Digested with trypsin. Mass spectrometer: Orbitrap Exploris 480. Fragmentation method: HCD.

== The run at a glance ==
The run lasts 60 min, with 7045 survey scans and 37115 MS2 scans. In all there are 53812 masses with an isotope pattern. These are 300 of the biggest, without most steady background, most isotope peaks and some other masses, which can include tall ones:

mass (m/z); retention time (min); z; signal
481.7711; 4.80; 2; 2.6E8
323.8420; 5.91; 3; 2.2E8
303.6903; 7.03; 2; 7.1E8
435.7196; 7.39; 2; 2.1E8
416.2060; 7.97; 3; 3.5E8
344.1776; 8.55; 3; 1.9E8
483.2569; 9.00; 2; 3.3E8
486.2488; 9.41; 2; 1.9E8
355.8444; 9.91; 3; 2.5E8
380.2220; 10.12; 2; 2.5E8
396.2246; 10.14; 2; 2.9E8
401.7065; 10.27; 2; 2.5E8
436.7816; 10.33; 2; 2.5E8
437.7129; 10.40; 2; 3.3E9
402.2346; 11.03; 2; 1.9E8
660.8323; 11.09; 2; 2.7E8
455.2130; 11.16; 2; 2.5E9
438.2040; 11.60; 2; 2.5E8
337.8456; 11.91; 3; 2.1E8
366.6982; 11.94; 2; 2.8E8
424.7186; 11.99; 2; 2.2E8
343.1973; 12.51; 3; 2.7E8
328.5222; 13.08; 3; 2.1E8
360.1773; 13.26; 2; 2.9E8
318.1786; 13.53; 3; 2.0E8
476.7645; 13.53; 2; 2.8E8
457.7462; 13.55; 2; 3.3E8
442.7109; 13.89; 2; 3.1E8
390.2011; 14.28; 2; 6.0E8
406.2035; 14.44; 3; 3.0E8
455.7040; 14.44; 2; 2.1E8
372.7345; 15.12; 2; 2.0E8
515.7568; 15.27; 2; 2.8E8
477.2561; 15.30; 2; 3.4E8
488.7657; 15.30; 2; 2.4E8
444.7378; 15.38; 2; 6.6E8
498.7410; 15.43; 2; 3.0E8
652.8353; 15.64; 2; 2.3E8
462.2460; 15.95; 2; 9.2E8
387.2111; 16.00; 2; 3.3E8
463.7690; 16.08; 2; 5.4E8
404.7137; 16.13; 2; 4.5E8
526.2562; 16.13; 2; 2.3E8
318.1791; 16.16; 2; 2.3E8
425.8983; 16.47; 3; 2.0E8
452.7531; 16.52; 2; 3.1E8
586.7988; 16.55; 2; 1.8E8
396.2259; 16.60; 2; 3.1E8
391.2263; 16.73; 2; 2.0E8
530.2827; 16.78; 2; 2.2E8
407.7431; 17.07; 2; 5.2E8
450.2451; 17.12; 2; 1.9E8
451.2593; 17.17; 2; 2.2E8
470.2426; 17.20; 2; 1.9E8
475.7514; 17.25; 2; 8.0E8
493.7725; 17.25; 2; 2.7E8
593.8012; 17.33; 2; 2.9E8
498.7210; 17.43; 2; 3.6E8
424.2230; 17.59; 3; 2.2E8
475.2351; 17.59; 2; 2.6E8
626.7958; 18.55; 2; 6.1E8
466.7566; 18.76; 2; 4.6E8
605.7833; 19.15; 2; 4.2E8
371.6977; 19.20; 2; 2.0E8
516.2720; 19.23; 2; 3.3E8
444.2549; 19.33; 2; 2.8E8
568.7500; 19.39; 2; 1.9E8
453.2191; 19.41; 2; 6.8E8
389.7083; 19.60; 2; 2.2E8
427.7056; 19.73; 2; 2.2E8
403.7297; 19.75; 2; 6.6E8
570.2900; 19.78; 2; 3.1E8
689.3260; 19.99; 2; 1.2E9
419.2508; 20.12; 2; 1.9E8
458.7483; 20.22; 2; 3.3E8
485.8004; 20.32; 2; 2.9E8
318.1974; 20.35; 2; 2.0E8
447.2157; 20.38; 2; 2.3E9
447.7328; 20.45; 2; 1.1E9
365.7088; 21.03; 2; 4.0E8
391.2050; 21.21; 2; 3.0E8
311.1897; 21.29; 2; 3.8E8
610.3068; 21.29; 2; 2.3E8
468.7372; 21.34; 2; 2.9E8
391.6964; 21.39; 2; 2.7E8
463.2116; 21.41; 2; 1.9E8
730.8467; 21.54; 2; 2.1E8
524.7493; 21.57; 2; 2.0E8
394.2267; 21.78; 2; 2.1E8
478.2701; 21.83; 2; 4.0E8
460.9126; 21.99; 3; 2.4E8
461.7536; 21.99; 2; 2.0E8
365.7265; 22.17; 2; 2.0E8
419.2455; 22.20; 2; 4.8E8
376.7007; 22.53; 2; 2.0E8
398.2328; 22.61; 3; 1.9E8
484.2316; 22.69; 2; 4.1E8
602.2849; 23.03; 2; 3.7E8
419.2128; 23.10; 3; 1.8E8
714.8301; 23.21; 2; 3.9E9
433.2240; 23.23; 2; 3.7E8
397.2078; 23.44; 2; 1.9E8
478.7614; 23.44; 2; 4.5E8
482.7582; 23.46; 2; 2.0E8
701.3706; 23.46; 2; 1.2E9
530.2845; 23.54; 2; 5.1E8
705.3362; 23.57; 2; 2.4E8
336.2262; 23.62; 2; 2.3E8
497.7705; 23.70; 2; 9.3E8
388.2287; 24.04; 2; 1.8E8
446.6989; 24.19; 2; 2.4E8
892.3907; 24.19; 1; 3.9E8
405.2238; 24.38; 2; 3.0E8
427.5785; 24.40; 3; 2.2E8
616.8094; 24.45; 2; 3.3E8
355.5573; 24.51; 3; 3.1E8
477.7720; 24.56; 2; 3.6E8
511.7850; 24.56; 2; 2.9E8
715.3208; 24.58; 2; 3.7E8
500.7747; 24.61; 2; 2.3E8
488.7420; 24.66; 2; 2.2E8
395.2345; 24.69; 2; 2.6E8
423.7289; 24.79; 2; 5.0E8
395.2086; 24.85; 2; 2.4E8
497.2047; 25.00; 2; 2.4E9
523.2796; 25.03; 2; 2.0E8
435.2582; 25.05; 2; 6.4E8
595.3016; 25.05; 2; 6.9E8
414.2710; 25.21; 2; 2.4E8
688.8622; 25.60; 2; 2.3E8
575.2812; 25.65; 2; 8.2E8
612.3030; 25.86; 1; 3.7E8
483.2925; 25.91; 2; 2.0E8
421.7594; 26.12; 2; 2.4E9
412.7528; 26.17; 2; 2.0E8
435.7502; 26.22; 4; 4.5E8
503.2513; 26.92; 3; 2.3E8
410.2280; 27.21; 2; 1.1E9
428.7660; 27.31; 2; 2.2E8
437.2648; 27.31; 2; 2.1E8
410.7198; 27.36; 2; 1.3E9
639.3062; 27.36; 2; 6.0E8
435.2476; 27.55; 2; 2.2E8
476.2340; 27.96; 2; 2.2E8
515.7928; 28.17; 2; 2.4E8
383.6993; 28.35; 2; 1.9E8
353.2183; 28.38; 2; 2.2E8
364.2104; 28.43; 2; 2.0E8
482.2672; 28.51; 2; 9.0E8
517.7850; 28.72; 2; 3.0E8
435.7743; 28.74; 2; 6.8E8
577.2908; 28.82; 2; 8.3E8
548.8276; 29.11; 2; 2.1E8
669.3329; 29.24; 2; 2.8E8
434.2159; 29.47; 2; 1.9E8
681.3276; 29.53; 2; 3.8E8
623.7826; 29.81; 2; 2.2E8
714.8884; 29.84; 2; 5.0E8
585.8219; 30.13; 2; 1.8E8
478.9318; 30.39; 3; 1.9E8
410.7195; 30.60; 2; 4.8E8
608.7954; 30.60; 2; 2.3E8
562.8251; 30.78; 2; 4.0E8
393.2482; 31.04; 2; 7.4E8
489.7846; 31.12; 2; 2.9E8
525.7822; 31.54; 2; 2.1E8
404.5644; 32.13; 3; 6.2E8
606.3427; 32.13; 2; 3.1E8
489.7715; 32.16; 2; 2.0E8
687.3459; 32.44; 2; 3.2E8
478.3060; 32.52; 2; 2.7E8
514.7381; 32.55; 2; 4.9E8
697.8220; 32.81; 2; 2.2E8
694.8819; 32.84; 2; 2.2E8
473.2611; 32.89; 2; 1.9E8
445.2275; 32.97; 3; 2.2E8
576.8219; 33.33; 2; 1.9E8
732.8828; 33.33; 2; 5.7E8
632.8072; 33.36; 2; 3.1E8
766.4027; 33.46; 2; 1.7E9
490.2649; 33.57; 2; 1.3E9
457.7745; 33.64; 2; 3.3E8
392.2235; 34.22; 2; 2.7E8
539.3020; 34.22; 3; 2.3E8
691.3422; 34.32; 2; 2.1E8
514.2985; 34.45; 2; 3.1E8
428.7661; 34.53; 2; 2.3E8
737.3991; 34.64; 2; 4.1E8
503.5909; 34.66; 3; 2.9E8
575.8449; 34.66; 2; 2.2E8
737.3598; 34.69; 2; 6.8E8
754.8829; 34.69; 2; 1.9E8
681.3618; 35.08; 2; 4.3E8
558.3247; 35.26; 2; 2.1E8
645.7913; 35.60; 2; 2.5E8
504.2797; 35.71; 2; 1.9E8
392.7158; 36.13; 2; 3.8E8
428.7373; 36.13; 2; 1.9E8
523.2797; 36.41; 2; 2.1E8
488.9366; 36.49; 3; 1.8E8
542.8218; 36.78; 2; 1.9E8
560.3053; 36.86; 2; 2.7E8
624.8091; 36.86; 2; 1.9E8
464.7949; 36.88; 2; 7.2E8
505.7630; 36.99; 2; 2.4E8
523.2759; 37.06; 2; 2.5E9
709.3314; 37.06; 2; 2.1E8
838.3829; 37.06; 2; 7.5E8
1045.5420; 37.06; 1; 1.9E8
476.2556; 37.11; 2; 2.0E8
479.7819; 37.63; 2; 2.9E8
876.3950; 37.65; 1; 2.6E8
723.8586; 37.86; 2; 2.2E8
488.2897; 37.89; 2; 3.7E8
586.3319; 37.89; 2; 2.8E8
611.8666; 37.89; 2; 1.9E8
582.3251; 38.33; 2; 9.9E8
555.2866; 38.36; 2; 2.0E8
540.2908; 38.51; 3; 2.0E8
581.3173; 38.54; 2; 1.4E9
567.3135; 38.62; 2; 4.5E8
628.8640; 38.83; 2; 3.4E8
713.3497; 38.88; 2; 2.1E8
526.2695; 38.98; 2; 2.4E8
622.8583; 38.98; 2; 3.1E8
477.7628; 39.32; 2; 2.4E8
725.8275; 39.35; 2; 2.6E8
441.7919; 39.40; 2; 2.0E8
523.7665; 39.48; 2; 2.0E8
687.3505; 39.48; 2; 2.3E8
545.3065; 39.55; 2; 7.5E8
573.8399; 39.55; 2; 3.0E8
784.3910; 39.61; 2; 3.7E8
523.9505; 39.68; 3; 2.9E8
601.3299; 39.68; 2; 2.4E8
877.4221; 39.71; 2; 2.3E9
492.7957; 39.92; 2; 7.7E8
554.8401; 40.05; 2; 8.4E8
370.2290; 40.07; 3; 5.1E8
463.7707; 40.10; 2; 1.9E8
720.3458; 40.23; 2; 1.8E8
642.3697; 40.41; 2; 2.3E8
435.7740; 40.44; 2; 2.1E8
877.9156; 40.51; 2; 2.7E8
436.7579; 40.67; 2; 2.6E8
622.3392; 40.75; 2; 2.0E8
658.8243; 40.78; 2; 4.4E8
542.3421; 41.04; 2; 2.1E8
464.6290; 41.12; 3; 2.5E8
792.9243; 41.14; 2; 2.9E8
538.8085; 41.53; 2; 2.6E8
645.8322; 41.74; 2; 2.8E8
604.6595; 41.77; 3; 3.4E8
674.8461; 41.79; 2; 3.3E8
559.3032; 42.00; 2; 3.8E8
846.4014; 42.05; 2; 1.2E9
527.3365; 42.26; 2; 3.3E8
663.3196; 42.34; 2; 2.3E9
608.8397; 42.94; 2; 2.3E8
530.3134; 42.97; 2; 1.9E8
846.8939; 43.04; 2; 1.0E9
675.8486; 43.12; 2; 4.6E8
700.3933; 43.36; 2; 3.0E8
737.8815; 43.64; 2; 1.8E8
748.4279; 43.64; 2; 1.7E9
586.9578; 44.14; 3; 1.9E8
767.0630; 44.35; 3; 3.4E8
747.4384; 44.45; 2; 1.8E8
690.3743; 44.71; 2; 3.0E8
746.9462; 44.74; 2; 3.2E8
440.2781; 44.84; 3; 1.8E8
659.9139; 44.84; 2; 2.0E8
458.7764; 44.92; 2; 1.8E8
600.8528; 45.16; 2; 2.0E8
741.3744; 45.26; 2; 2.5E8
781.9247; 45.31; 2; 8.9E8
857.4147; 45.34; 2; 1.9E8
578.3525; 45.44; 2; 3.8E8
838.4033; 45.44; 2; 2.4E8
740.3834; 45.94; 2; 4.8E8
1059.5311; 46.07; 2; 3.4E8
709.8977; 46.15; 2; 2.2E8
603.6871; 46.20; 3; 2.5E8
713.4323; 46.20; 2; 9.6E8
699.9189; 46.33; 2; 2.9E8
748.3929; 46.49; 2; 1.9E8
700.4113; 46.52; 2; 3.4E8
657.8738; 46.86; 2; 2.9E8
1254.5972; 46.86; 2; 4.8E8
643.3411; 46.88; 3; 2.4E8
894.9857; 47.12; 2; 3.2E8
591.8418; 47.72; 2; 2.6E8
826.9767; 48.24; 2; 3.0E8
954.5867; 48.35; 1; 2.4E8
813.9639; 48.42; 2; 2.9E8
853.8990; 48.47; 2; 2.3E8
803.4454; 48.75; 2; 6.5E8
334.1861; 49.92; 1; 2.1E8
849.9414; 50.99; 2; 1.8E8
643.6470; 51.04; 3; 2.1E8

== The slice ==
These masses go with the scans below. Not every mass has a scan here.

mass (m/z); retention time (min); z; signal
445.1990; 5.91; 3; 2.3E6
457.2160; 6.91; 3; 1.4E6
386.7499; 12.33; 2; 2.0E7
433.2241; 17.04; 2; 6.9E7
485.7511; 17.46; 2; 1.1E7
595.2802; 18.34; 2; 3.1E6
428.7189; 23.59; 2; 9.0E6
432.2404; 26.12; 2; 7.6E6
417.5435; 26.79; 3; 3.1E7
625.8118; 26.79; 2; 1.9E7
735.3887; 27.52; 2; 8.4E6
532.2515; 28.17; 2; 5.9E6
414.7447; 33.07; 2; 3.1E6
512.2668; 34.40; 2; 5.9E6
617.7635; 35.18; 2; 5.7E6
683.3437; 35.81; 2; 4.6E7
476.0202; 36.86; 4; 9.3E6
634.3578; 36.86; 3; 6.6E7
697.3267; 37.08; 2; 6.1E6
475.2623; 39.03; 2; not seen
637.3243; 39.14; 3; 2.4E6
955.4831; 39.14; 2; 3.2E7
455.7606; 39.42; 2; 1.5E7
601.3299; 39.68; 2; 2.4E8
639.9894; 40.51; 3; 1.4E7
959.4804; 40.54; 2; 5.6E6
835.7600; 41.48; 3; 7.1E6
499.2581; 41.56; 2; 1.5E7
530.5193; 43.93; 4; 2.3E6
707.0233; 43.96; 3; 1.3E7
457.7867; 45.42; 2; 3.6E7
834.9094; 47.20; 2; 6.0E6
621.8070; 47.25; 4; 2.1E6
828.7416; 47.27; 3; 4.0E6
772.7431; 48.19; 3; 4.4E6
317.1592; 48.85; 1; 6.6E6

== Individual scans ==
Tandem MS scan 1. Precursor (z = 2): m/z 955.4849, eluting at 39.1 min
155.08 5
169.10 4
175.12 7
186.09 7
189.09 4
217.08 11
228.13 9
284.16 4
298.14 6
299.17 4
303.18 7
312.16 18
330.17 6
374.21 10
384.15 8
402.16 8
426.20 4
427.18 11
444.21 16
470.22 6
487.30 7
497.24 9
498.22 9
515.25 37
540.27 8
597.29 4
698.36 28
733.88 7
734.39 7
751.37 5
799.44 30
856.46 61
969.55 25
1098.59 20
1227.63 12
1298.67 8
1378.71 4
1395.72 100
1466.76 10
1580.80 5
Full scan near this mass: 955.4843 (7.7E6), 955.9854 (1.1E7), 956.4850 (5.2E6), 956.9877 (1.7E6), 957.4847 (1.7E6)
Matches: {"DTINAPAEELGPSQLAQR": "firm, 99%"}
Peak annotations: {"int GP": 155.08, "int AP": 169.10, "y1": 175.12, "int NA": 186.09, "a2": 189.09, "b2": 217.08, "int IN": 228.13, "int PAE": 298.14, "int INA": 299.17, "y2": 303.18, "b3-H2O": 312.16, "b3": 330.17, "y3": 374.21, "b4-H2O": 426.20, "b4-NH3": 427.18, "b4": 444.21, "y4": 487.30, "b5-H2O": 497.24, "b5-NH3": 498.22, "b5": 515.25, "int PAEEL": 540.27, "int PAEELG": 597.29, "y13++": 698.36, "y14++": 733.88, "y14++ isotope": 734.39, "y7": 799.44, "y8": 856.46, "y9": 969.55, "y10": 1098.59, "y11": 1227.63, "y12": 1298.67, "y13": 1395.72, "y14": 1466.76, "y15": 1580.80}

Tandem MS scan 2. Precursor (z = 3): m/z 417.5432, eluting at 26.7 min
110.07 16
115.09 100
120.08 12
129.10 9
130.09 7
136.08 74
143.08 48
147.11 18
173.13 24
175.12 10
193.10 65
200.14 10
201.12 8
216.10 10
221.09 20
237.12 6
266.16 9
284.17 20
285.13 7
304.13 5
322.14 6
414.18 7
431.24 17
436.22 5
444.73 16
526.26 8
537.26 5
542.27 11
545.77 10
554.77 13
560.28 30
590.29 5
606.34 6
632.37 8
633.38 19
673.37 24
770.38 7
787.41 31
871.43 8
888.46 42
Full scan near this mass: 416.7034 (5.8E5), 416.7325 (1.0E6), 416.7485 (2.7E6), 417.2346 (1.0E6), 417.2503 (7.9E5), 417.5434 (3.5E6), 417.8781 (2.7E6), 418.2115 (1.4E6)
Matches: {"AAGYTNIEFHK": "firm, 99%"}
Peak annotations: {"imm(H)": 110.07, "a2": 115.09, "imm(F)": 120.08, "y1-H2O": 129.10, "y1-NH3": 130.09, "imm(Y)": 136.08, "b2": 143.08, "y1": 147.11, "int GY-CO": 193.10, "int TN": 216.10, "int GY": 221.09, "y2-H2O": 266.16, "y2": 284.17, "int FH": 285.13, "int GYT-H2O": 304.13, "int GYT": 322.14, "int EFH": 414.18, "y3": 431.24, "y7-NH3++": 436.22, "y7++": 444.73, "y8++": 526.26, "y4-H2O": 542.27, "y9-H2O++": 545.77, "y9++": 554.77, "y4": 560.28, "y10++": 590.29, "y5": 673.37, "y6-NH3": 770.38, "y6": 787.41, "y7-NH3": 871.43, "y7": 888.46}

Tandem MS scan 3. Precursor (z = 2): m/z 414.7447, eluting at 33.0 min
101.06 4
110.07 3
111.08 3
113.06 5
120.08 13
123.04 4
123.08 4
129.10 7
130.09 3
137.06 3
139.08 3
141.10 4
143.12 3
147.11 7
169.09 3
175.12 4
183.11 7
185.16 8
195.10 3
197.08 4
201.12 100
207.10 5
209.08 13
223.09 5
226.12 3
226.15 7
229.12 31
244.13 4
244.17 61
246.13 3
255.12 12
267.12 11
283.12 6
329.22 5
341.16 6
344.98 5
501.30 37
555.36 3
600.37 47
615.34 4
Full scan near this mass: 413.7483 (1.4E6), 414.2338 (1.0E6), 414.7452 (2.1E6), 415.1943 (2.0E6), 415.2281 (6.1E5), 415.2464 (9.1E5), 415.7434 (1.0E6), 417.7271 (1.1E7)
Matches: {"DLVSGLPK": "good, 90%"}
Peak annotations: {"y1-H2O": 129.10, "y1-NH3": 130.09, "y1": 147.11, "a2": 201.12, "int VSG-H2O": 226.12, "y2-H2O": 226.15, "b2": 229.12, "int VSG": 244.13, "y2": 244.17, "y5": 501.30, "y6": 600.37}

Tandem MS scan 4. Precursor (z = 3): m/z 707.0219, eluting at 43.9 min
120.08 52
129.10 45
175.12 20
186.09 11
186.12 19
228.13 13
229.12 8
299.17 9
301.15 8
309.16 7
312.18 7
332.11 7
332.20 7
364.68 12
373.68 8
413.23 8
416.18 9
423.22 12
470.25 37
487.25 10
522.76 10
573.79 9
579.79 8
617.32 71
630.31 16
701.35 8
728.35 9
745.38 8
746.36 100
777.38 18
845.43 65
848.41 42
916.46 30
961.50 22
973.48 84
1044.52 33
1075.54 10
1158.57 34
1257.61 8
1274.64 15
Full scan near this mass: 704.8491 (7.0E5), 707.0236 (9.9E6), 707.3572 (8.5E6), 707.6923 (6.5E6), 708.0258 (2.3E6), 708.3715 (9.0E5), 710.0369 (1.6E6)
Matches: {"GKDDTLFALNAGAVEFGTHR": "firm, 99%"}
Peak annotations: {"imm(F)": 120.08, "y1": 175.12, "int NA": 186.09, "b2": 186.12, "int LN": 228.13, "int VE": 229.12, "int ALN": 299.17, "b3": 301.15, "y5++": 309.16, "y2": 312.18, "int DDT": 332.11, "int LFA": 332.20, "y6-H2O++": 364.68, "y6++": 373.68, "y3": 413.23, "b4": 416.18, "y7++": 423.22, "y4": 470.25, "y9++": 487.25, "y10++": 522.76, "b11++": 573.79, "y11++": 579.79, "y5": 617.32, "b6": 630.31, "p-NH3+++": 701.35, "y6-H2O": 728.35, "y14++": 745.38, "y6": 746.36, "b7": 777.38, "y7": 845.43, "b8": 848.41, "y8": 916.46, "b9": 961.50, "y9": 973.48, "y10": 1044.52, "b10": 1075.54, "y11": 1158.57, "b13-NH3": 1257.61, "b13": 1274.64}

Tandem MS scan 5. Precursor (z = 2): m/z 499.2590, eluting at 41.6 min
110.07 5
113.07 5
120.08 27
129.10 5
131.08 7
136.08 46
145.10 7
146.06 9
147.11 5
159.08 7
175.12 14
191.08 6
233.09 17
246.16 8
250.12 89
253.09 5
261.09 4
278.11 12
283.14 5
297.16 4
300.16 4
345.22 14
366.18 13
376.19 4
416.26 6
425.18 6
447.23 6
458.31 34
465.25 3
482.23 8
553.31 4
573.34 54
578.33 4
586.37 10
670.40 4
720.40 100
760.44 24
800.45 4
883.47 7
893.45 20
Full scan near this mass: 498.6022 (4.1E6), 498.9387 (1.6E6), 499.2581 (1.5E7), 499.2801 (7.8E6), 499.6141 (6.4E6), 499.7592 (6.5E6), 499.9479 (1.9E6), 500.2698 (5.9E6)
Matches: {"NYFDLVAR": "firm, 99%"}
Peak annotations: {"imm(F)": 120.08, "imm(Y)": 136.08, "y1": 175.12, "y2": 246.16, "a2": 250.12, "b2-NH3": 261.09, "b2": 278.11, "y3": 345.22, "int FDL": 376.19, "b3": 425.18, "y4": 458.31, "y5": 573.34, "y6": 720.40, "y7": 883.47}

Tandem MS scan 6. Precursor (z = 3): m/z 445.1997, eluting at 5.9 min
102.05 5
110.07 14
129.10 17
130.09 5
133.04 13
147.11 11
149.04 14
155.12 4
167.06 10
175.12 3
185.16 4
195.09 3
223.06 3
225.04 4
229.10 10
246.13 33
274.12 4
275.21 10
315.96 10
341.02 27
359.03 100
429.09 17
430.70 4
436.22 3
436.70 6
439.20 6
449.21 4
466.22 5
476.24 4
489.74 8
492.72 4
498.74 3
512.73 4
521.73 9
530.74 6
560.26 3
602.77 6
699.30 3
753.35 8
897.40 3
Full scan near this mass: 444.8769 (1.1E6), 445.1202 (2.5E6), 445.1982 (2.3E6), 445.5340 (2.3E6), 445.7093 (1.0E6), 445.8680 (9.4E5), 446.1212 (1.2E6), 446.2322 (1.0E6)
Matches: {"C(cam)LEAAM(ox)DHDKK": "firm, 99%"}
Peak annotations: {"imm(E)": 102.05, "imm(H)": 110.07, "y1-H2O": 129.10, "y1-NH3": 130.09, "a1": 133.04, "y1": 147.11, "a2": 246.13, "b2": 274.12, "y2": 275.21, "y7++": 430.70, "p-H2O+++": 439.20, "y8++": 466.22, "y9-CH4SO++": 498.74, "y9-H2O++": 521.73, "y9++": 530.74}

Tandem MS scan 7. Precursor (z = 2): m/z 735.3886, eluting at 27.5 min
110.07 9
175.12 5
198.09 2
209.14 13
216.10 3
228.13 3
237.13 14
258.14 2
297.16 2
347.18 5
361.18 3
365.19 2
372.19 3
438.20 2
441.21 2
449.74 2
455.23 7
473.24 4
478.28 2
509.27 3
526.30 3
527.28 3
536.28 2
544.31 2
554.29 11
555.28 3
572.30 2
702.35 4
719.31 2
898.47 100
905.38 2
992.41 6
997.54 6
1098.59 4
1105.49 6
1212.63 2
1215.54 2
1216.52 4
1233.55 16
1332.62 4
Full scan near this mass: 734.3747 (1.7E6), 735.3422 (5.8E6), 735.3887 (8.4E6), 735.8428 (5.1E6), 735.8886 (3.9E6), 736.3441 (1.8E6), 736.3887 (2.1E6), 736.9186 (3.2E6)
Matches: {"SGINTVPVGQAEAAR": "good, 90%"}
Peak annotations: {"y1": 175.12, "int NT-H2O": 198.09, "int NT": 216.10, "int IN": 228.13, "b3": 258.14, "b4": 372.19, "y9++": 449.74, "b5-H2O": 455.23, "b5": 473.24, "a6": 544.31, "b6-H2O": 554.29, "b6-NH3": 555.28, "b6": 572.30, "y7": 702.35, "y9": 898.47, "y10": 997.54, "y11": 1098.59, "y12": 1212.63}
Apparently also in the isolation window: HVQLSGEGWDADR [z=2] - b2 237.13, y3 361.18, b3 365.19, b4 478.28, y6 719.31, y8 905.38, y9 992.41, y10 1105.49, y11 1233.55, y12 1332.62

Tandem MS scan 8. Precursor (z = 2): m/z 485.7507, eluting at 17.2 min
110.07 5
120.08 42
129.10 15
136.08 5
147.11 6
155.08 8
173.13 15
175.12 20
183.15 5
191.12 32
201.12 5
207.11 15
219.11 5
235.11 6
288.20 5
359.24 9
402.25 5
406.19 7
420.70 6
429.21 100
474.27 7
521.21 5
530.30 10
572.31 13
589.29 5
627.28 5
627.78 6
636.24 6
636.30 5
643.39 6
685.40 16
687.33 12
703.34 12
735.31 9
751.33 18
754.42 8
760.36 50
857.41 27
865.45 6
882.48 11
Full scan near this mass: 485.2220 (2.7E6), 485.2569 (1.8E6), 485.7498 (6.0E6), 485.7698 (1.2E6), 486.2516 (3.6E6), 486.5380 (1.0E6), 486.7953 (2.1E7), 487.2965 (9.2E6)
Matches: {"IPGNDDAIR": "firm, 99%"}
Peak annotations: {"int PG": 155.08, "y1": 175.12, "a2": 183.15, "y2": 288.20, "y3": 359.24, "y8-NH3++": 420.70, "y8++": 429.21, "y4": 474.27, "y5": 589.29, "y6": 703.34, "y7": 760.36, "y8": 857.41}

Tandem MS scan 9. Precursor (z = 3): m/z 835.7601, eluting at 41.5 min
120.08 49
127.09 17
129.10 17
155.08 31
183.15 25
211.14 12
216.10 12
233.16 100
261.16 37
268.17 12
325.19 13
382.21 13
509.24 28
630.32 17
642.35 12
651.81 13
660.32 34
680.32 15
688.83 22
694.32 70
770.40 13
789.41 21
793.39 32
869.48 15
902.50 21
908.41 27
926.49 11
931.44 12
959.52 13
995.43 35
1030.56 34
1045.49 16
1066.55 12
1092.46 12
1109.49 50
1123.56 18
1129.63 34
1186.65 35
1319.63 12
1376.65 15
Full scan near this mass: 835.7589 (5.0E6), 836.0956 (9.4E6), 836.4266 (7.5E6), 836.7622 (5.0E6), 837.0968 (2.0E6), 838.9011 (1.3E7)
Matches: {"FIADDKVLGAVGPLNSDVGQSM(ox)QK": "firm, 99%"}
Peak annotations: {"imm(F)": 120.08, "int GP-CO": 127.09, "y1-H2O": 129.10, "int GP": 155.08, "int PL-CO": 183.15, "int PL": 211.14, "int QS": 216.10, "a2": 233.16, "b2": 261.16, "int GPL": 268.17, "int PLN": 325.19, "int GPLN": 382.21, "y4": 509.24, "y6-CH4SO": 630.32, "b13++": 642.35, "y12-NH3++": 651.81, "y12++": 660.32, "y13-NH3++": 680.32, "y13++": 688.83, "y6": 694.32, "b7": 789.41, "y7": 793.39, "b8": 902.50, "y8": 908.41, "y9-CH4SO": 931.44, "b9": 959.52, "b10": 1030.56, "y10-CH4SO": 1045.49, "y10-NH3": 1092.46, "y10": 1109.49, "b11": 1129.63, "b12": 1186.65, "y12": 1319.63, "y13": 1376.65}

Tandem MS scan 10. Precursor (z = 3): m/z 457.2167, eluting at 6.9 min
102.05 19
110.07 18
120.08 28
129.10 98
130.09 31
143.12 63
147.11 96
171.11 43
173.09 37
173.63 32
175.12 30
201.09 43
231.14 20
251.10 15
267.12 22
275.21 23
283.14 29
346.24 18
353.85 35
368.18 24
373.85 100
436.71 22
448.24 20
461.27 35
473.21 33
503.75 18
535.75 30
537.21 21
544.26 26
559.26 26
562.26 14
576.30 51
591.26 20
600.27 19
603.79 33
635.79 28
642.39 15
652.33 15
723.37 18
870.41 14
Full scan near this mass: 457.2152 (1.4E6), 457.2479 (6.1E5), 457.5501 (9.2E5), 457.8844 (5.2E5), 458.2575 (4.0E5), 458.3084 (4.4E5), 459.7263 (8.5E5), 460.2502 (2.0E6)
Matches: {"VAEAEM(ox)ATM(ox)EKK": "firm, 99%"}
Peak annotations: {"imm(E)": 102.05, "y1-H2O": 129.10, "y1-NH3": 130.09, "a2": 143.12, "y1": 147.11, "b2": 171.11, "y2": 275.21, "y9-CH4SO++": 503.75, "y9++": 535.75, "y10-H2O++": 591.26, "y10++": 600.27, "y11-CH4SO++": 603.79, "y11++": 635.79, "y5": 652.33, "y6": 723.37, "y7": 870.41}

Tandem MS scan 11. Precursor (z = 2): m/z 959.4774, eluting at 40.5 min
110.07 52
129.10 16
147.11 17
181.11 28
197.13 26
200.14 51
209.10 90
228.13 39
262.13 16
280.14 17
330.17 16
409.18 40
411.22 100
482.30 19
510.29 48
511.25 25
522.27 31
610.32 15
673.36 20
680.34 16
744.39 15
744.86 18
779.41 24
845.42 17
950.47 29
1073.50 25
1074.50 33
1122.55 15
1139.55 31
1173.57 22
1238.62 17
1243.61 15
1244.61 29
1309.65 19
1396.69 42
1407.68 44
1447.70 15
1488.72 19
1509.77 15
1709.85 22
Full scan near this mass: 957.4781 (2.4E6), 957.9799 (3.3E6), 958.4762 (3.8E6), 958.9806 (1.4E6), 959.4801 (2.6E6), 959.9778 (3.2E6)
Matches: {"HAAEISAVTNQWVNSYK": "firm, 99%"}
Peak annotations: {"imm(H)": 110.07, "y1-H2O": 129.10, "y1": 147.11, "a2": 181.11, "b2": 209.10, "b3-H2O": 262.13, "b3": 280.14, "int EIS": 330.17, "b4": 409.18, "y4": 511.25, "b5": 522.27, "y5": 610.32, "b7": 680.34, "b8": 779.41, "p-H2O++": 950.47, "b11": 1122.55, "y9": 1139.55, "y10": 1238.62, "y11": 1309.65, "y12": 1396.69, "y13": 1509.77, "y15": 1709.85}

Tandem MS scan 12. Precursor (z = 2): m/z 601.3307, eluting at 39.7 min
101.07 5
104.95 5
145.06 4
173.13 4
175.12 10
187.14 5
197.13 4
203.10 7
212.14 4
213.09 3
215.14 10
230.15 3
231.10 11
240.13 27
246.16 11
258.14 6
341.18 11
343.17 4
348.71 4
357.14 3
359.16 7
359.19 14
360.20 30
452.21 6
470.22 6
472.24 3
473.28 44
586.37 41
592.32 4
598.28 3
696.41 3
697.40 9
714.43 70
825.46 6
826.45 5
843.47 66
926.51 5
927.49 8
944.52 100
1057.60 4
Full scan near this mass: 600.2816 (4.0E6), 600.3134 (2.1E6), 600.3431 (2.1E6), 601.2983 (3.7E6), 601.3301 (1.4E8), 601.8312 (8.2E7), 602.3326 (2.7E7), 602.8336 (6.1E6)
Matches: {"GSITEQLLNAR": "firm, 99%"}
Peak annotations: {"imm(Q)": 101.07, "b2": 145.06, "y1": 175.12, "int IT-CO": 187.14, "int IT-H2O": 197.13, "int TE-CO": 203.10, "int TE-H2O": 213.09, "int IT": 215.14, "a3": 230.15, "int TE": 231.10, "b3-H2O": 240.13, "y2": 246.16, "b3": 258.14, "b4-H2O": 341.18, "y3-NH3": 343.17, "int TEQ": 359.16, "b4": 359.19, "y3": 360.20, "b5-H2O": 470.22, "int ITEQ": 472.24, "y4": 473.28, "y5": 586.37, "p-H2O++": 592.32, "b6-H2O": 598.28, "y6-NH3": 697.40, "y6": 714.43, "y7-H2O": 825.46, "y7-NH3": 826.45, "y7": 843.47, "y8-H2O": 926.51, "y8-NH3": 927.49, "y8": 944.52, "y9": 1057.60}

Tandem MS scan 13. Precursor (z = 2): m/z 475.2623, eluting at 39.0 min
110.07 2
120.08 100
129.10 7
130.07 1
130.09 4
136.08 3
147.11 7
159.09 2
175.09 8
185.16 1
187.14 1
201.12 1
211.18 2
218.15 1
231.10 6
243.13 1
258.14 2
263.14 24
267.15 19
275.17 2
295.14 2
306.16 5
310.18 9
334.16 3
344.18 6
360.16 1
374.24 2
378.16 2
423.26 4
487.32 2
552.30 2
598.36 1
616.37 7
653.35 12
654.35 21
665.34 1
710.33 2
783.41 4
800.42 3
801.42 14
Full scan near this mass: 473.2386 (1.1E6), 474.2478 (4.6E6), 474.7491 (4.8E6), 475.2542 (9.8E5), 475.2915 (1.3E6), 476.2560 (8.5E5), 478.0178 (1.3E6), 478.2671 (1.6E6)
Matches: {"FWEIVQK": "firm, 99%"}
Peak annotations: {"imm(F)": 120.08, "y1-H2O": 129.10, "y1-NH3": 130.09, "y1": 147.11, "imm(W)": 159.09, "int EI": 243.13, "y2-NH3": 258.14, "y2": 275.17, "a2": 306.16, "b2": 334.16, "y3": 374.24, "y4": 487.32, "y5-H2O": 598.36, "y5": 616.37}
Apparently also in the isolation window: FFTELYK [z=2] - b2 295.14, y2 310.18, y3 423.26, y4 552.30, y5 653.35, y6 800.42

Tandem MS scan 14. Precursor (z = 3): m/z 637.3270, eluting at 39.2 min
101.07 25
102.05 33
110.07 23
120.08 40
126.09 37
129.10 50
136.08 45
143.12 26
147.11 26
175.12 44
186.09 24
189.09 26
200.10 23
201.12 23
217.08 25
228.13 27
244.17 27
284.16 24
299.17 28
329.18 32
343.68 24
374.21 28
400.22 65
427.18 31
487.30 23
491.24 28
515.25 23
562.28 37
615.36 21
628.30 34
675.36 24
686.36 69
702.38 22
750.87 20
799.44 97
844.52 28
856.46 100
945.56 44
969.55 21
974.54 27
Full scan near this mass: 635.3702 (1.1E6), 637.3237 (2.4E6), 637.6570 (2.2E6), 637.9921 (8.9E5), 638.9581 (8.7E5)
Same neutral mass as scan 1, at another charge and at about the same time. The peaks in common include that scan's b2, b5, y1, y3, y4, y7, y8 and y9.
Matches: {"DTINAPAEELGPSQLAQR": "firm, 99%"}
Peak annotations: {"imm(Q)": 101.07, "imm(E)": 102.05, "y1": 175.12, "a2": 189.09, "b2": 217.08, "int INA": 299.17, "int TIN": 329.18, "y3": 374.21, "y7++": 400.22, "b4-NH3": 427.18, "y4": 487.30, "b5": 515.25, "y5": 615.36, "y6": 702.38, "y7": 799.44, "y8": 856.46, "y9": 969.55}

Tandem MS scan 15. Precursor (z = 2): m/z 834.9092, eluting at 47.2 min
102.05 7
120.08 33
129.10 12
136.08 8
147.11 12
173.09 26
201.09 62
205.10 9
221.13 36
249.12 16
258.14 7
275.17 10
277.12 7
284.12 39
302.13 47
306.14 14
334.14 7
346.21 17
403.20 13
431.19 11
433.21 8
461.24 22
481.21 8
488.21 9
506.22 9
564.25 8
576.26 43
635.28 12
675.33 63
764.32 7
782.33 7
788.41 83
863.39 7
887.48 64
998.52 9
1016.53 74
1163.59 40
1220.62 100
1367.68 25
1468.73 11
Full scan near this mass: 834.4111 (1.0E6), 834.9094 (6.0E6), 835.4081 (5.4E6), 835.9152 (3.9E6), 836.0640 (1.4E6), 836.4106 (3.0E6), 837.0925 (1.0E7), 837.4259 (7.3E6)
Matches: {"AETFGFEVIVDDAQK": "firm, 99%"}
Peak annotations: {"imm(E)": 102.05, "imm(F)": 120.08, "y1-H2O": 129.10, "y1": 147.11, "a2": 173.09, "b2": 201.09, "int FG": 205.10, "int TF-CO": 221.13, "int TF": 249.12, "y2-NH3": 258.14, "y2": 275.17, "int FE": 277.12, "b3-H2O": 284.12, "b3": 302.13, "int TFG": 306.14, "int GFE": 334.14, "y3": 346.21, "b4-H2O": 431.19, "int GFEV": 433.21, "y4": 461.24, "int FGFE": 481.21, "b5-H2O": 488.21, "b5": 506.22, "y5": 576.26, "b6-H2O": 635.28, "y6": 675.33, "b7-H2O": 764.32, "b7": 782.33, "y7": 788.41, "b8-H2O": 863.39, "y8": 887.48, "y9-H2O": 998.52, "y9": 1016.53, "y10": 1163.59, "y11": 1220.62, "y12": 1367.68, "y13": 1468.73}

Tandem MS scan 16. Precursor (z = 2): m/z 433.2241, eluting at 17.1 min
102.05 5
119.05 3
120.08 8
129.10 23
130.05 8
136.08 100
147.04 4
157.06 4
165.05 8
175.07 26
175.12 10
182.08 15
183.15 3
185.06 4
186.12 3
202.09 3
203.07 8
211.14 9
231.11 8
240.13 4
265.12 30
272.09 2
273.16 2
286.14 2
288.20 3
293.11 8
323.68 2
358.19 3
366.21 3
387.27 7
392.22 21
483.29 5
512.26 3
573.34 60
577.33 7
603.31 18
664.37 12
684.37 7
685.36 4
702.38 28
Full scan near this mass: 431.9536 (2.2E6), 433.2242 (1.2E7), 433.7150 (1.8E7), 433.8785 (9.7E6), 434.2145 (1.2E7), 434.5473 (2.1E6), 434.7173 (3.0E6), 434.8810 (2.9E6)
Matches: {"YEGEVIR": "good, 95%"}
Peak annotations: {"imm(E)": 102.05, "imm(Y)": 136.08, "y1": 175.12, "a2": 265.12, "int GEV": 286.14, "y2": 288.20, "b2": 293.11, "y3": 387.27, "y5": 573.34, "y6-H2O": 684.37, "y6-NH3": 685.36, "y6": 702.38}

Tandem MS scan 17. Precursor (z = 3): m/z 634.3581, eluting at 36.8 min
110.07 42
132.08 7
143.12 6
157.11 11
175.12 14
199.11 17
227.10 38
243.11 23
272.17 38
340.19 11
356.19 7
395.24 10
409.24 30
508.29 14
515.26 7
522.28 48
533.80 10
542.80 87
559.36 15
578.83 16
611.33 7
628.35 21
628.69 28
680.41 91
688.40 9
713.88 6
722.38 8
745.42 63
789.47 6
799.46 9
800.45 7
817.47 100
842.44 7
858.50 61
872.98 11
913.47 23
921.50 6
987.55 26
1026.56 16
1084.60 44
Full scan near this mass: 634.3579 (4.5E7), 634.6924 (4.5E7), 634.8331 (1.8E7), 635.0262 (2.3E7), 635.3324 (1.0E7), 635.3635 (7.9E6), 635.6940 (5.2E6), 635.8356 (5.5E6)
Matches: {"RPVVIDHPELGETIAVR": "firm, 99%"}
Peak annotations: {"imm(H)": 110.07, "y1-H2O": 157.11, "y1": 175.12, "int PE-CO": 199.11, "int PE": 227.10, "int PEL": 340.19, "b7++": 409.24, "b9++": 522.28, "y10-H2O++": 533.80, "y10++": 542.80, "y5": 559.36, "b10++": 578.83, "y11++": 611.33, "p-H2O+++": 628.35, "p-NH3+++": 628.69, "b6": 680.41, "y6": 688.40, "b13++": 722.38, "y7": 745.42, "a7": 789.47, "b7-H2O": 799.46, "b7-NH3": 800.45, "b7": 817.47, "y8": 858.50, "y16++": 872.98, "y9": 987.55, "y10": 1084.60}
Apparently also in the isolation window: NQIADLVGADPR [z=2] - b2 243.11, y2 272.17, b3 356.19, y5 515.26, y8 842.44, y9 913.47, y10 1026.56

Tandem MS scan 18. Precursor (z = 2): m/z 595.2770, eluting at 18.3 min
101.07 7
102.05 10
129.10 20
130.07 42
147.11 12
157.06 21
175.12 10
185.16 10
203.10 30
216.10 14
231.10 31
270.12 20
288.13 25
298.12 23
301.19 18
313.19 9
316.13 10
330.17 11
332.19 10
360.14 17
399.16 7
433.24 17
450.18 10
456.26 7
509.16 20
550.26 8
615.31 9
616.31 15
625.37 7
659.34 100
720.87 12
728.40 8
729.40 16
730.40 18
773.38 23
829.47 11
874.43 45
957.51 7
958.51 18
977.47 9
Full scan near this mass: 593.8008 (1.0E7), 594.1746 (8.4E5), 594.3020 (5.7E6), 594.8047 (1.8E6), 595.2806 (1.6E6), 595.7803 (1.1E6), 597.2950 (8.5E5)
Matches: {"EWTNPETGQK": "firm, 99%"}
Peak annotations: {"imm(Q)": 101.07, "a1": 102.05, "y1-H2O": 129.10, "y1": 147.11, "int ET-CO": 203.10, "int TN": 216.10, "int ET": 231.10, "a2": 288.13, "b2-H2O": 298.12, "b2": 316.13, "y6++": 330.17, "y3": 332.19, "b3-H2O": 399.16, "y4": 433.24, "y6": 659.34, "y7": 773.38, "y8": 874.43}

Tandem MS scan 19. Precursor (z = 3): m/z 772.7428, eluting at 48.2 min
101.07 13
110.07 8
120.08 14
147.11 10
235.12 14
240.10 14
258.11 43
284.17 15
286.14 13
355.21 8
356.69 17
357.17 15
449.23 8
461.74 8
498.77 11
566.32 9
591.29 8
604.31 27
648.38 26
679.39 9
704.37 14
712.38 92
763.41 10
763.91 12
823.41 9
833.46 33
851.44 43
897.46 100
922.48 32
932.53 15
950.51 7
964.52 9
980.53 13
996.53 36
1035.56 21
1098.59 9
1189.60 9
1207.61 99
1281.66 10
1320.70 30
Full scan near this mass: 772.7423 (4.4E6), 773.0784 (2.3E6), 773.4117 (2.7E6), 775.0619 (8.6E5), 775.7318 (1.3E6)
Matches: unidentified

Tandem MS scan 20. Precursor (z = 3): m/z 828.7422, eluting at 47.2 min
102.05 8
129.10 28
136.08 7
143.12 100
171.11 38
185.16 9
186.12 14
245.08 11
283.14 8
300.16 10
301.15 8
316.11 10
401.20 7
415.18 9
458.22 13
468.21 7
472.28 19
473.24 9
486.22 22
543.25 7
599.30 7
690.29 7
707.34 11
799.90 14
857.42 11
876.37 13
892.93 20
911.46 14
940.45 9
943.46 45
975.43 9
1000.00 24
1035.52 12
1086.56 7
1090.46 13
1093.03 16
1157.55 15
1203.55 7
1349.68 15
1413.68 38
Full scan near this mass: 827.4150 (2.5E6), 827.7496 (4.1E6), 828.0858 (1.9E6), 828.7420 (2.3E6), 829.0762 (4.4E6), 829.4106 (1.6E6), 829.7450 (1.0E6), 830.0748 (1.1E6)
Matches: {"GIEDALTADGKPLLDVWM(ox)SHGDK": "firm, 99%"}
Peak annotations: {"imm(E)": 102.05, "y1-H2O": 129.10, "a2": 143.12, "b2": 171.11, "int GK": 186.12, "int ED": 245.08, "b3": 300.16, "y3-H2O": 301.15, "int EDA": 316.11, "int DALT": 401.20, "b4": 415.18, "a5": 458.22, "b5-H2O": 468.21, "b5": 486.22, "y5": 543.25, "b6": 599.30, "y6": 690.29, "y12++": 707.34, "y14++": 799.90, "y15++": 857.42, "y7": 876.37, "y16++": 892.93, "y17-CH4SO++": 911.46, "y17++": 943.46, "y8": 975.43, "y18++": 1000.00, "y19++": 1035.52, "y9": 1090.46, "y20++": 1093.03, "y21++": 1157.55, "y10": 1203.55, "y12-CH4SO": 1349.68, "y12": 1413.68}

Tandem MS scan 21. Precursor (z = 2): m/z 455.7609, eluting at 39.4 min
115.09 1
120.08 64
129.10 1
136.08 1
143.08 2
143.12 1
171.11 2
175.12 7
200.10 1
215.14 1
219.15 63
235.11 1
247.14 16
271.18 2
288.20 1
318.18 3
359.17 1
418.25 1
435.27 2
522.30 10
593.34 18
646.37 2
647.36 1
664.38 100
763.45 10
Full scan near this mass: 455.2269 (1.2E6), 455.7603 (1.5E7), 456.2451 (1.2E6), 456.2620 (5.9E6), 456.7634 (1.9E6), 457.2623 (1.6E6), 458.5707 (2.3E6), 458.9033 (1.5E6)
Matches: {"FVAASFIR": "firm, 99%"}
Peak annotations: {"int AA-CO": 115.09, "imm(F)": 120.08, "int AA": 143.08, "int VA-CO": 143.12, "int VA": 171.11, "y1": 175.12, "a2": 219.15, "int SF": 235.11, "b2": 247.14, "y2-NH3": 271.18, "y2": 288.20, "b3": 318.18, "y3-NH3": 418.25, "y3": 435.27, "y4": 522.30, "y5": 593.34, "y6-H2O": 646.37, "y6-NH3": 647.36, "y6": 664.38, "y7": 763.45}

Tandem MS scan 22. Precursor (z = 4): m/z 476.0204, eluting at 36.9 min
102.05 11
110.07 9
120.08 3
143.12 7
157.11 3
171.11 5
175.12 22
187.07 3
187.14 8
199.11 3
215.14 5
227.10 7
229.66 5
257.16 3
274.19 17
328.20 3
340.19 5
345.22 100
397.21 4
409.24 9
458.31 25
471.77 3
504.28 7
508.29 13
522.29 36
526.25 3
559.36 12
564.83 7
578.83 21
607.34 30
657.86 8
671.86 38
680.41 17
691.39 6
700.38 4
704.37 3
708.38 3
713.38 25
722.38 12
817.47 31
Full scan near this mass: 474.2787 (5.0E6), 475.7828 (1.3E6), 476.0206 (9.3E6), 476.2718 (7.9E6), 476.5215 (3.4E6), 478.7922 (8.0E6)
The same neutral mass as scan 17, in a different charge state and at about the same time. Shared peaks include that scan's b6, b7, b7++, b9++, b10++, b13++, y1 and y5.
Matches: {"RPVVIDHPELGETIAVR": "firm, 99%"}
Peak annotations: {"imm(E)": 102.05, "imm(H)": 110.07, "int LG-CO": 143.12, "y1-H2O": 157.11, "int LG": 171.11, "y1": 175.12, "int GE": 187.07, "int TI-CO": 187.14, "int PE-CO": 199.11, "int TI": 215.14, "int PE": 227.10, "y4++": 229.66, "y2-NH3": 257.16, "y2": 274.19, "y3-NH3": 328.20, "int PEL": 340.19, "y3": 345.22, "int PELG": 397.21, "b7++": 409.24, "y4": 458.31, "p-NH3++++": 471.77, "b9++": 522.29, "int PELGE": 526.25, "y5": 559.36, "b10++": 578.83, "b11++": 607.34, "b12++": 671.86, "b6": 680.41, "b13-H2O++": 713.38, "b13++": 722.38, "b7": 817.47}

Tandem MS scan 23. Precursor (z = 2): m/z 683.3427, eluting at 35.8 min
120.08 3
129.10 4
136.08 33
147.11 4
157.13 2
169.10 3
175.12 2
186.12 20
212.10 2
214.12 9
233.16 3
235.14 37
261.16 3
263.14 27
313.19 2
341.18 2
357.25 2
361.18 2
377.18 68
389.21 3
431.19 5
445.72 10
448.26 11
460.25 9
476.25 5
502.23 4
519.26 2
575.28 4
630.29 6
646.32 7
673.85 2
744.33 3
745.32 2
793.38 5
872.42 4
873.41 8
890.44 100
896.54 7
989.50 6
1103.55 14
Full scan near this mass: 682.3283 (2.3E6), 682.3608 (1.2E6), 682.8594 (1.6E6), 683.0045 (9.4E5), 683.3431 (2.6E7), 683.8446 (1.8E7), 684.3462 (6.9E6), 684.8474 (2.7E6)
Matches: {"YVNVPFADAQNK": "firm, 99%"}
Peak annotations: {"imm(F)": 120.08, "y1-H2O": 129.10, "imm(Y)": 136.08, "y1": 147.11, "int VN-CO": 186.12, "int VN": 214.12, "a2": 235.14, "y2": 261.16, "b2": 263.14, "int VNV": 313.19, "b3": 377.18, "y3": 389.21, "int PFAD": 431.19, "y8++": 445.72, "a4": 448.26, "y4": 460.25, "b4": 476.25, "int PFADA": 502.23, "y5": 575.28, "int PFADAQ": 630.29, "y6": 646.32, "y7": 793.38, "y8-H2O": 872.42, "y8-NH3": 873.41, "y8": 890.44, "y9": 989.50, "y10": 1103.55}

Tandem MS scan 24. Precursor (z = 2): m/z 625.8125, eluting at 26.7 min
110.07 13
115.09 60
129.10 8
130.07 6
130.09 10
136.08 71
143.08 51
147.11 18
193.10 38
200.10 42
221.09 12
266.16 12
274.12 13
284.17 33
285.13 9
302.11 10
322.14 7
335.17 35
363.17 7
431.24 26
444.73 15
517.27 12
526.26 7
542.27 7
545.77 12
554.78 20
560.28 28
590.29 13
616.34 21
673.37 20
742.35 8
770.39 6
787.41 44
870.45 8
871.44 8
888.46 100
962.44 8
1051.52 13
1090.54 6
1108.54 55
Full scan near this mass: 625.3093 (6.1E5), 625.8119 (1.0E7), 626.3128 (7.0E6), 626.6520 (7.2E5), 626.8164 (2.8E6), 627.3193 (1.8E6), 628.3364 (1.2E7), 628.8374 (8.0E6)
The same neutral mass as scan 2, in a different charge state and at about the same time. Recurring here: that scan's y4, y5, y6, y7, y7++, y8++, y9++ and y10++.
Matches: {"AAGYTNIEFHK": "firm, 99%"}
Peak annotations: {"imm(H)": 110.07, "a2": 115.09, "y1-H2O": 129.10, "y1-NH3": 130.09, "imm(Y)": 136.08, "b2": 143.08, "y1": 147.11, "int GY-CO": 193.10, "b3": 200.10, "int GY": 221.09, "y2-H2O": 266.16, "y2": 284.17, "int FH": 285.13, "int GYT": 322.14, "a4": 335.17, "b4": 363.17, "y3": 431.24, "y7++": 444.73, "y8++": 526.26, "y4-H2O": 542.27, "y9-H2O++": 545.77, "y9++": 554.78, "y4": 560.28, "y10++": 590.29, "y5": 673.37, "y6-NH3": 770.39, "y6": 787.41, "y7-H2O": 870.45, "y7-NH3": 871.44, "y7": 888.46, "y8": 1051.52, "y9-H2O": 1090.54, "y9": 1108.54}

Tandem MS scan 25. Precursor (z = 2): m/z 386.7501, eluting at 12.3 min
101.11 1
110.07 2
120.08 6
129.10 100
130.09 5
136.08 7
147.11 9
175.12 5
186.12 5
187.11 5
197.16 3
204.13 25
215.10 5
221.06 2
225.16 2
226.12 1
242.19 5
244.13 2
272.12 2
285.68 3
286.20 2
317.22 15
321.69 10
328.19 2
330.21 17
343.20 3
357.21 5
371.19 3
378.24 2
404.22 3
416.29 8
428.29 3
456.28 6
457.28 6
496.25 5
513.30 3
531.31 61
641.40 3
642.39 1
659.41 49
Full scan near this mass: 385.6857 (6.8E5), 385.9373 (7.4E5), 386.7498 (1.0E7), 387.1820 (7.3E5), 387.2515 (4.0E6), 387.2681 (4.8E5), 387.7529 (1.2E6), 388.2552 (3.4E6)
Matches: {"IKDVIGK": "firm, 99%"}
Peak annotations: {"imm(K)": 101.11, "y1-H2O": 129.10, "y1-NH3": 130.09, "y1": 147.11, "y2-H2O": 186.12, "y2-NH3": 187.11, "y2": 204.13, "int DV": 215.10, "b2-NH3": 225.16, "b2": 242.19, "int KD": 244.13, "y3": 317.22, "y6-NH3++": 321.69, "int DVI": 328.19, "y6++": 330.21, "int KDV": 343.20, "b3": 357.21, "p-NH3++": 378.24, "y4": 416.29, "a4": 428.29, "b4": 456.28, "y5-H2O": 513.30, "y5": 531.31, "y6-H2O": 641.40, "y6": 659.41}

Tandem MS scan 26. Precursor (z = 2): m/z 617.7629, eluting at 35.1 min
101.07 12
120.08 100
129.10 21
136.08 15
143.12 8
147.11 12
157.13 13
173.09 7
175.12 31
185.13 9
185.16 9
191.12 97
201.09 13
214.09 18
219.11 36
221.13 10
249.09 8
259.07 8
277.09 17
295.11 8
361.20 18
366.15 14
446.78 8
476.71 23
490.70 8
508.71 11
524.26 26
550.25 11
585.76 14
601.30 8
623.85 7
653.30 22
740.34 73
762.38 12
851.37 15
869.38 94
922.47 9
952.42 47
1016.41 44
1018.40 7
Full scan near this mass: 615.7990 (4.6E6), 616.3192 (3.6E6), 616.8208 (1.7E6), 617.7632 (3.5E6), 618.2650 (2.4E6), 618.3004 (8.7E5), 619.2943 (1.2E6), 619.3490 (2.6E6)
Matches: {"AFM(ox)ESEYWR": "firm, 99%"}
Peak annotations: {"imm(F)": 120.08, "imm(Y)": 136.08, "y1": 175.12, "a2": 191.12, "b2": 219.11, "int M(ox)E-CO": 249.09, "int M(ox)E-H2O": 259.07, "int M(ox)E": 277.09, "int FM(ox)": 295.11, "y2": 361.20, "b3": 366.15, "y7-CH4SO++": 476.71, "y7++": 508.71, "y3": 524.26, "p-CH4SO++": 585.76, "y4": 653.30, "y5": 740.34, "y6-H2O": 851.37, "y6": 869.38, "y7-CH4SO": 952.42, "y7": 1016.41}

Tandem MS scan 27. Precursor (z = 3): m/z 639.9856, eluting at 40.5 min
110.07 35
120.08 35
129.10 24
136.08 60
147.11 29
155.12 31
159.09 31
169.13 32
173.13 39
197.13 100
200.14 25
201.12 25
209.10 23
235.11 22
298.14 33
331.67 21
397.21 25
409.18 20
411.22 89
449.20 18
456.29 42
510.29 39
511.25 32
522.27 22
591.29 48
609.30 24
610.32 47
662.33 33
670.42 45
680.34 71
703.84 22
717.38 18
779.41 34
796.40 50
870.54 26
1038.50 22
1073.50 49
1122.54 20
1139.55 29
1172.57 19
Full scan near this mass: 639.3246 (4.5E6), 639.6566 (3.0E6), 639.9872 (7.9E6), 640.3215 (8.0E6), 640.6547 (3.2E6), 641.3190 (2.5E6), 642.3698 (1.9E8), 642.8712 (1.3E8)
The same neutral mass as scan 11, in a different charge state and at about the same time. Recurring here: scan 11's b4, b5, b7, b8, y1, y4, y5 and y9.
Matches: {"HAAEISAVTNQWVNSYK": "firm, 99%"}
Peak annotations: {"imm(H)": 110.07, "y1-H2O": 129.10, "imm(Y)": 136.08, "y1": 147.11, "imm(W)": 159.09, "int IS-CO": 173.13, "int IS": 201.12, "b2": 209.10, "b7-H2O++": 331.67, "y3": 397.21, "b4": 409.18, "y4": 511.25, "b5": 522.27, "b6-H2O": 591.29, "b6": 609.30, "y5": 610.32, "b7-H2O": 662.33, "b7": 680.34, "b8": 779.41, "y6": 796.40, "y8": 1038.50, "y9": 1139.55}

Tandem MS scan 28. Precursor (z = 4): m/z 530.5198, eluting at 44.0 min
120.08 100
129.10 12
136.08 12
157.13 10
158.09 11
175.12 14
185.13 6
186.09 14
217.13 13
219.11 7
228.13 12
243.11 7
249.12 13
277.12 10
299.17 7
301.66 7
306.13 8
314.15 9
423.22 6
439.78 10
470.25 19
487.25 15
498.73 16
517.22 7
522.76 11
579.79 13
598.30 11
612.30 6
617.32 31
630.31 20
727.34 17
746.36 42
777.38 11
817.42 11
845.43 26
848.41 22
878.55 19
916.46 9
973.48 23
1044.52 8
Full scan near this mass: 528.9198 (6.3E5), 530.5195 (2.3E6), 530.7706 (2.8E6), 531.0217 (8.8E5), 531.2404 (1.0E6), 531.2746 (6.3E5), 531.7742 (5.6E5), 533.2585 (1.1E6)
The same neutral mass as scan 4, in a different charge state and at about the same time. The peaks in common include scan 4's y7, y7++, y8, y9, y9++, y10, y10++ and y11++.
Matches: {"GKDDTLFALNAGAVEFGTHR": "firm, 99%"}
Peak annotations: {"imm(F)": 120.08, "int AL-CO": 157.13, "y1-NH3": 158.09, "y1": 175.12, "int AL": 185.13, "int NA": 186.09, "int FA": 219.11, "int LN": 228.13, "int NAG": 243.11, "int EF-CO": 249.12, "int EF": 277.12, "int ALN": 299.17, "int NAGA": 314.15, "y7++": 423.22, "y4": 470.25, "y9++": 487.25, "b5": 517.22, "y10++": 522.76, "y11++": 579.79, "b6-H2O": 612.30, "y5": 617.32, "b6": 630.31, "y6": 746.36, "b7": 777.38, "y7": 845.43, "b8": 848.41, "y8": 916.46, "y9": 973.48, "y10": 1044.52}

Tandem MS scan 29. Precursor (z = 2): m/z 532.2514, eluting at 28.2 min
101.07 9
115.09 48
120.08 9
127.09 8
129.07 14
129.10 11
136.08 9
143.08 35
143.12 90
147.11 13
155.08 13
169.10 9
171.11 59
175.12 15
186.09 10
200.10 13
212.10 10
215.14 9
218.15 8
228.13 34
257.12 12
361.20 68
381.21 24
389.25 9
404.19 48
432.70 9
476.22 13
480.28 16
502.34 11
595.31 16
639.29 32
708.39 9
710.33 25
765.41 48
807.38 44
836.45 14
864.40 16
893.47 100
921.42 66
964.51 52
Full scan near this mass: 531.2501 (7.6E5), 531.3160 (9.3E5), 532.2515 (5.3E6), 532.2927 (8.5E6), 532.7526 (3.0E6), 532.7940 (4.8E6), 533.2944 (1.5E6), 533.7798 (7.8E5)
Matches: {"AAGGPAYDWR": "firm, 99%"}
Peak annotations: {"int AG-CO": 101.07, "a2": 115.09, "int GP-CO": 127.09, "int AG": 129.07, "imm(Y)": 136.08, "b2": 143.08, "int GP": 155.08, "int PA": 169.10, "y1": 175.12, "int AGG": 186.09, "b3": 200.10, "int GGP": 212.10, "b4": 257.12, "y2": 361.20, "y6++": 404.19, "y7++": 432.70, "y3": 476.22, "y4": 639.29, "y5": 710.33, "y6": 807.38, "y7": 864.40, "y8": 921.42}
Apparently also in the isolation window: VAGAGLDVYAK [z=2] - y1 147.11, b2 171.11, y2 218.15, b3 228.13, y3 381.21, y4 480.28, y5 595.31, y6 708.39, y7 765.41, y8 836.45, y9 893.47, y10 964.51

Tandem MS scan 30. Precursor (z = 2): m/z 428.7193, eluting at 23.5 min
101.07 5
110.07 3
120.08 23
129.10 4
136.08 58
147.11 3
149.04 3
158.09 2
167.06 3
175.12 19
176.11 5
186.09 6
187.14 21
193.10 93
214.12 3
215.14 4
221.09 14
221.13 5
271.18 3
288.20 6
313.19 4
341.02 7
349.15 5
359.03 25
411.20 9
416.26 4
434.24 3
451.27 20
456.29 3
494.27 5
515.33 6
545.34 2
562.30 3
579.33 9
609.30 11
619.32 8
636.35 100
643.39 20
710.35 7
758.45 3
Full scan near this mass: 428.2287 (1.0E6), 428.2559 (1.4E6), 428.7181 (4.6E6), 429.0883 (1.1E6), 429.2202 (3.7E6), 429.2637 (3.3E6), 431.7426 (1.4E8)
Matches: {"GYGQYIR": "firm, 99%"}
Peak annotations: {"imm(Q)": 101.07, "imm(Y)": 136.08, "y1-NH3": 158.09, "y1": 175.12, "int GQ": 186.09, "a2": 193.10, "b2": 221.09, "y2-NH3": 271.18, "y2": 288.20, "int YGQ": 349.15, "y3-NH3": 434.24, "y3": 451.27, "y4-NH3": 562.30, "y4": 579.33, "y5-NH3": 619.32, "y5": 636.35}

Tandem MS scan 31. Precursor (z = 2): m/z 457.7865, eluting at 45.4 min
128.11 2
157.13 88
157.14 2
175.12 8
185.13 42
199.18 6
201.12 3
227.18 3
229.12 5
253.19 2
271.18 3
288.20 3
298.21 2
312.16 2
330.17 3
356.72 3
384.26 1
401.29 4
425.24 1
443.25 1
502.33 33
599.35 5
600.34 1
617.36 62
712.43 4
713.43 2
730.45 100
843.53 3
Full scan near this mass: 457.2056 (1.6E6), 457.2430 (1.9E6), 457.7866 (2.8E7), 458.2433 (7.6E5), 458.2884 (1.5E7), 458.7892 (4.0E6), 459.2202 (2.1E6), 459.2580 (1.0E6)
Matches: {"ALLDTLLR": "firm, 98%"}
Peak annotations: {"a2": 157.13, "y1": 175.12, "b2": 185.13, "int LL-CO": 199.18, "int LD-CO": 201.12, "int LL": 227.18, "int LD": 229.12, "y2-NH3": 271.18, "y2": 288.20, "b3": 298.21, "int LDT-H2O": 312.16, "int LDT": 330.17, "y6-H2O++": 356.72, "y3-NH3": 384.26, "y3": 401.29, "int LLDT": 443.25, "y4": 502.33, "y5-H2O": 599.35, "y5": 617.36, "y6-H2O": 712.43, "y6": 730.45, "y7": 843.53}

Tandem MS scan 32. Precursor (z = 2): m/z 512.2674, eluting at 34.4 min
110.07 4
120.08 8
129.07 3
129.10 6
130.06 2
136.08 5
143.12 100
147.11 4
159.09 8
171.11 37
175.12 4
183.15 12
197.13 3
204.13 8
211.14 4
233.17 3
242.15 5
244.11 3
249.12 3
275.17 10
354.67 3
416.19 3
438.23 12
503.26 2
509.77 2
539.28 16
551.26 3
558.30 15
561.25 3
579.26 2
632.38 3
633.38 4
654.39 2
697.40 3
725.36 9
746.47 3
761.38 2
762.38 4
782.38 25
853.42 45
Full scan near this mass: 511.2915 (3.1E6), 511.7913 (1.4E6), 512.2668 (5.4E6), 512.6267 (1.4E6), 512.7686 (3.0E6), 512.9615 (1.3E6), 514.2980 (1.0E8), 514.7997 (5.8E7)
Matches: {"GIAGWTYAGK": "firm, 99%"}
Peak annotations: {"int AG": 129.07, "y1-H2O": 129.10, "imm(Y)": 136.08, "a2": 143.12, "y1": 147.11, "imm(W)": 159.09, "b2": 171.11, "y2": 204.13, "b3": 242.15, "int GW": 244.11, "y3": 275.17, "y6-NH3++": 354.67, "int AGWT": 416.19, "y4": 438.23, "p-H2O++": 503.26, "y5": 539.28, "y6": 725.36, "y7": 782.38, "y8": 853.42}

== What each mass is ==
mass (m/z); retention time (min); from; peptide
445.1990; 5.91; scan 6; C(cam)LEAAM(ox)DHDKK
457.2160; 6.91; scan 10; VAEAEM(ox)ATM(ox)EKK
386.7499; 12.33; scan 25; IKDVIGK
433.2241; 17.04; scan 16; YEGEVIR
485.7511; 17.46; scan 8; IPGNDDAIR
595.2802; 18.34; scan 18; EWTNPETGQK
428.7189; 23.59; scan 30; GYGQYIR
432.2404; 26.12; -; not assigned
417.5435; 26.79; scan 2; AAGYTNIEFHK
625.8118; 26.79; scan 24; AAGYTNIEFHK
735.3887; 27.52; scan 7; SGINTVPVGQAEAAR
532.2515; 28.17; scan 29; AAGGPAYDWR
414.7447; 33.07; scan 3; DLVSGLPK
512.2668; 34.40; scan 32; GIAGWTYAGK
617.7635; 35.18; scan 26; AFM(ox)ESEYWR
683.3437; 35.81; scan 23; YVNVPFADAQNK
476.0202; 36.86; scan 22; RPVVIDHPELGETIAVR
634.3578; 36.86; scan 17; RPVVIDHPELGETIAVR
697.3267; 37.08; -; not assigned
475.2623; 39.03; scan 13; FWEIVQK
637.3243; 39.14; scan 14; DTINAPAEELGPSQLAQR
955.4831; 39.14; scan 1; DTINAPAEELGPSQLAQR
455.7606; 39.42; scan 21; FVAASFIR
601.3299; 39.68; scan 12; GSITEQLLNAR
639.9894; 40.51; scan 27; HAAEISAVTNQWVNSYK
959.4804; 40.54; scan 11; HAAEISAVTNQWVNSYK
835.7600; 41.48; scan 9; FIADDKVLGAVGPLNSDVGQSM(ox)QK
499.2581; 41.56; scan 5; NYFDLVAR
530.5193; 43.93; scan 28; GKDDTLFALNAGAVEFGTHR
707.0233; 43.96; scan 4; GKDDTLFALNAGAVEFGTHR
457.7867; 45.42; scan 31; ALLDTLLR
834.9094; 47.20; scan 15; AETFGFEVIVDDAQK
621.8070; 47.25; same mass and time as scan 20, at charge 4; GIEDALTADGKPLLDVWM(ox)SHGDK
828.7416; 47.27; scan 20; GIEDALTADGKPLLDVWM(ox)SHGDK
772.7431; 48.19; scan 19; not assigned
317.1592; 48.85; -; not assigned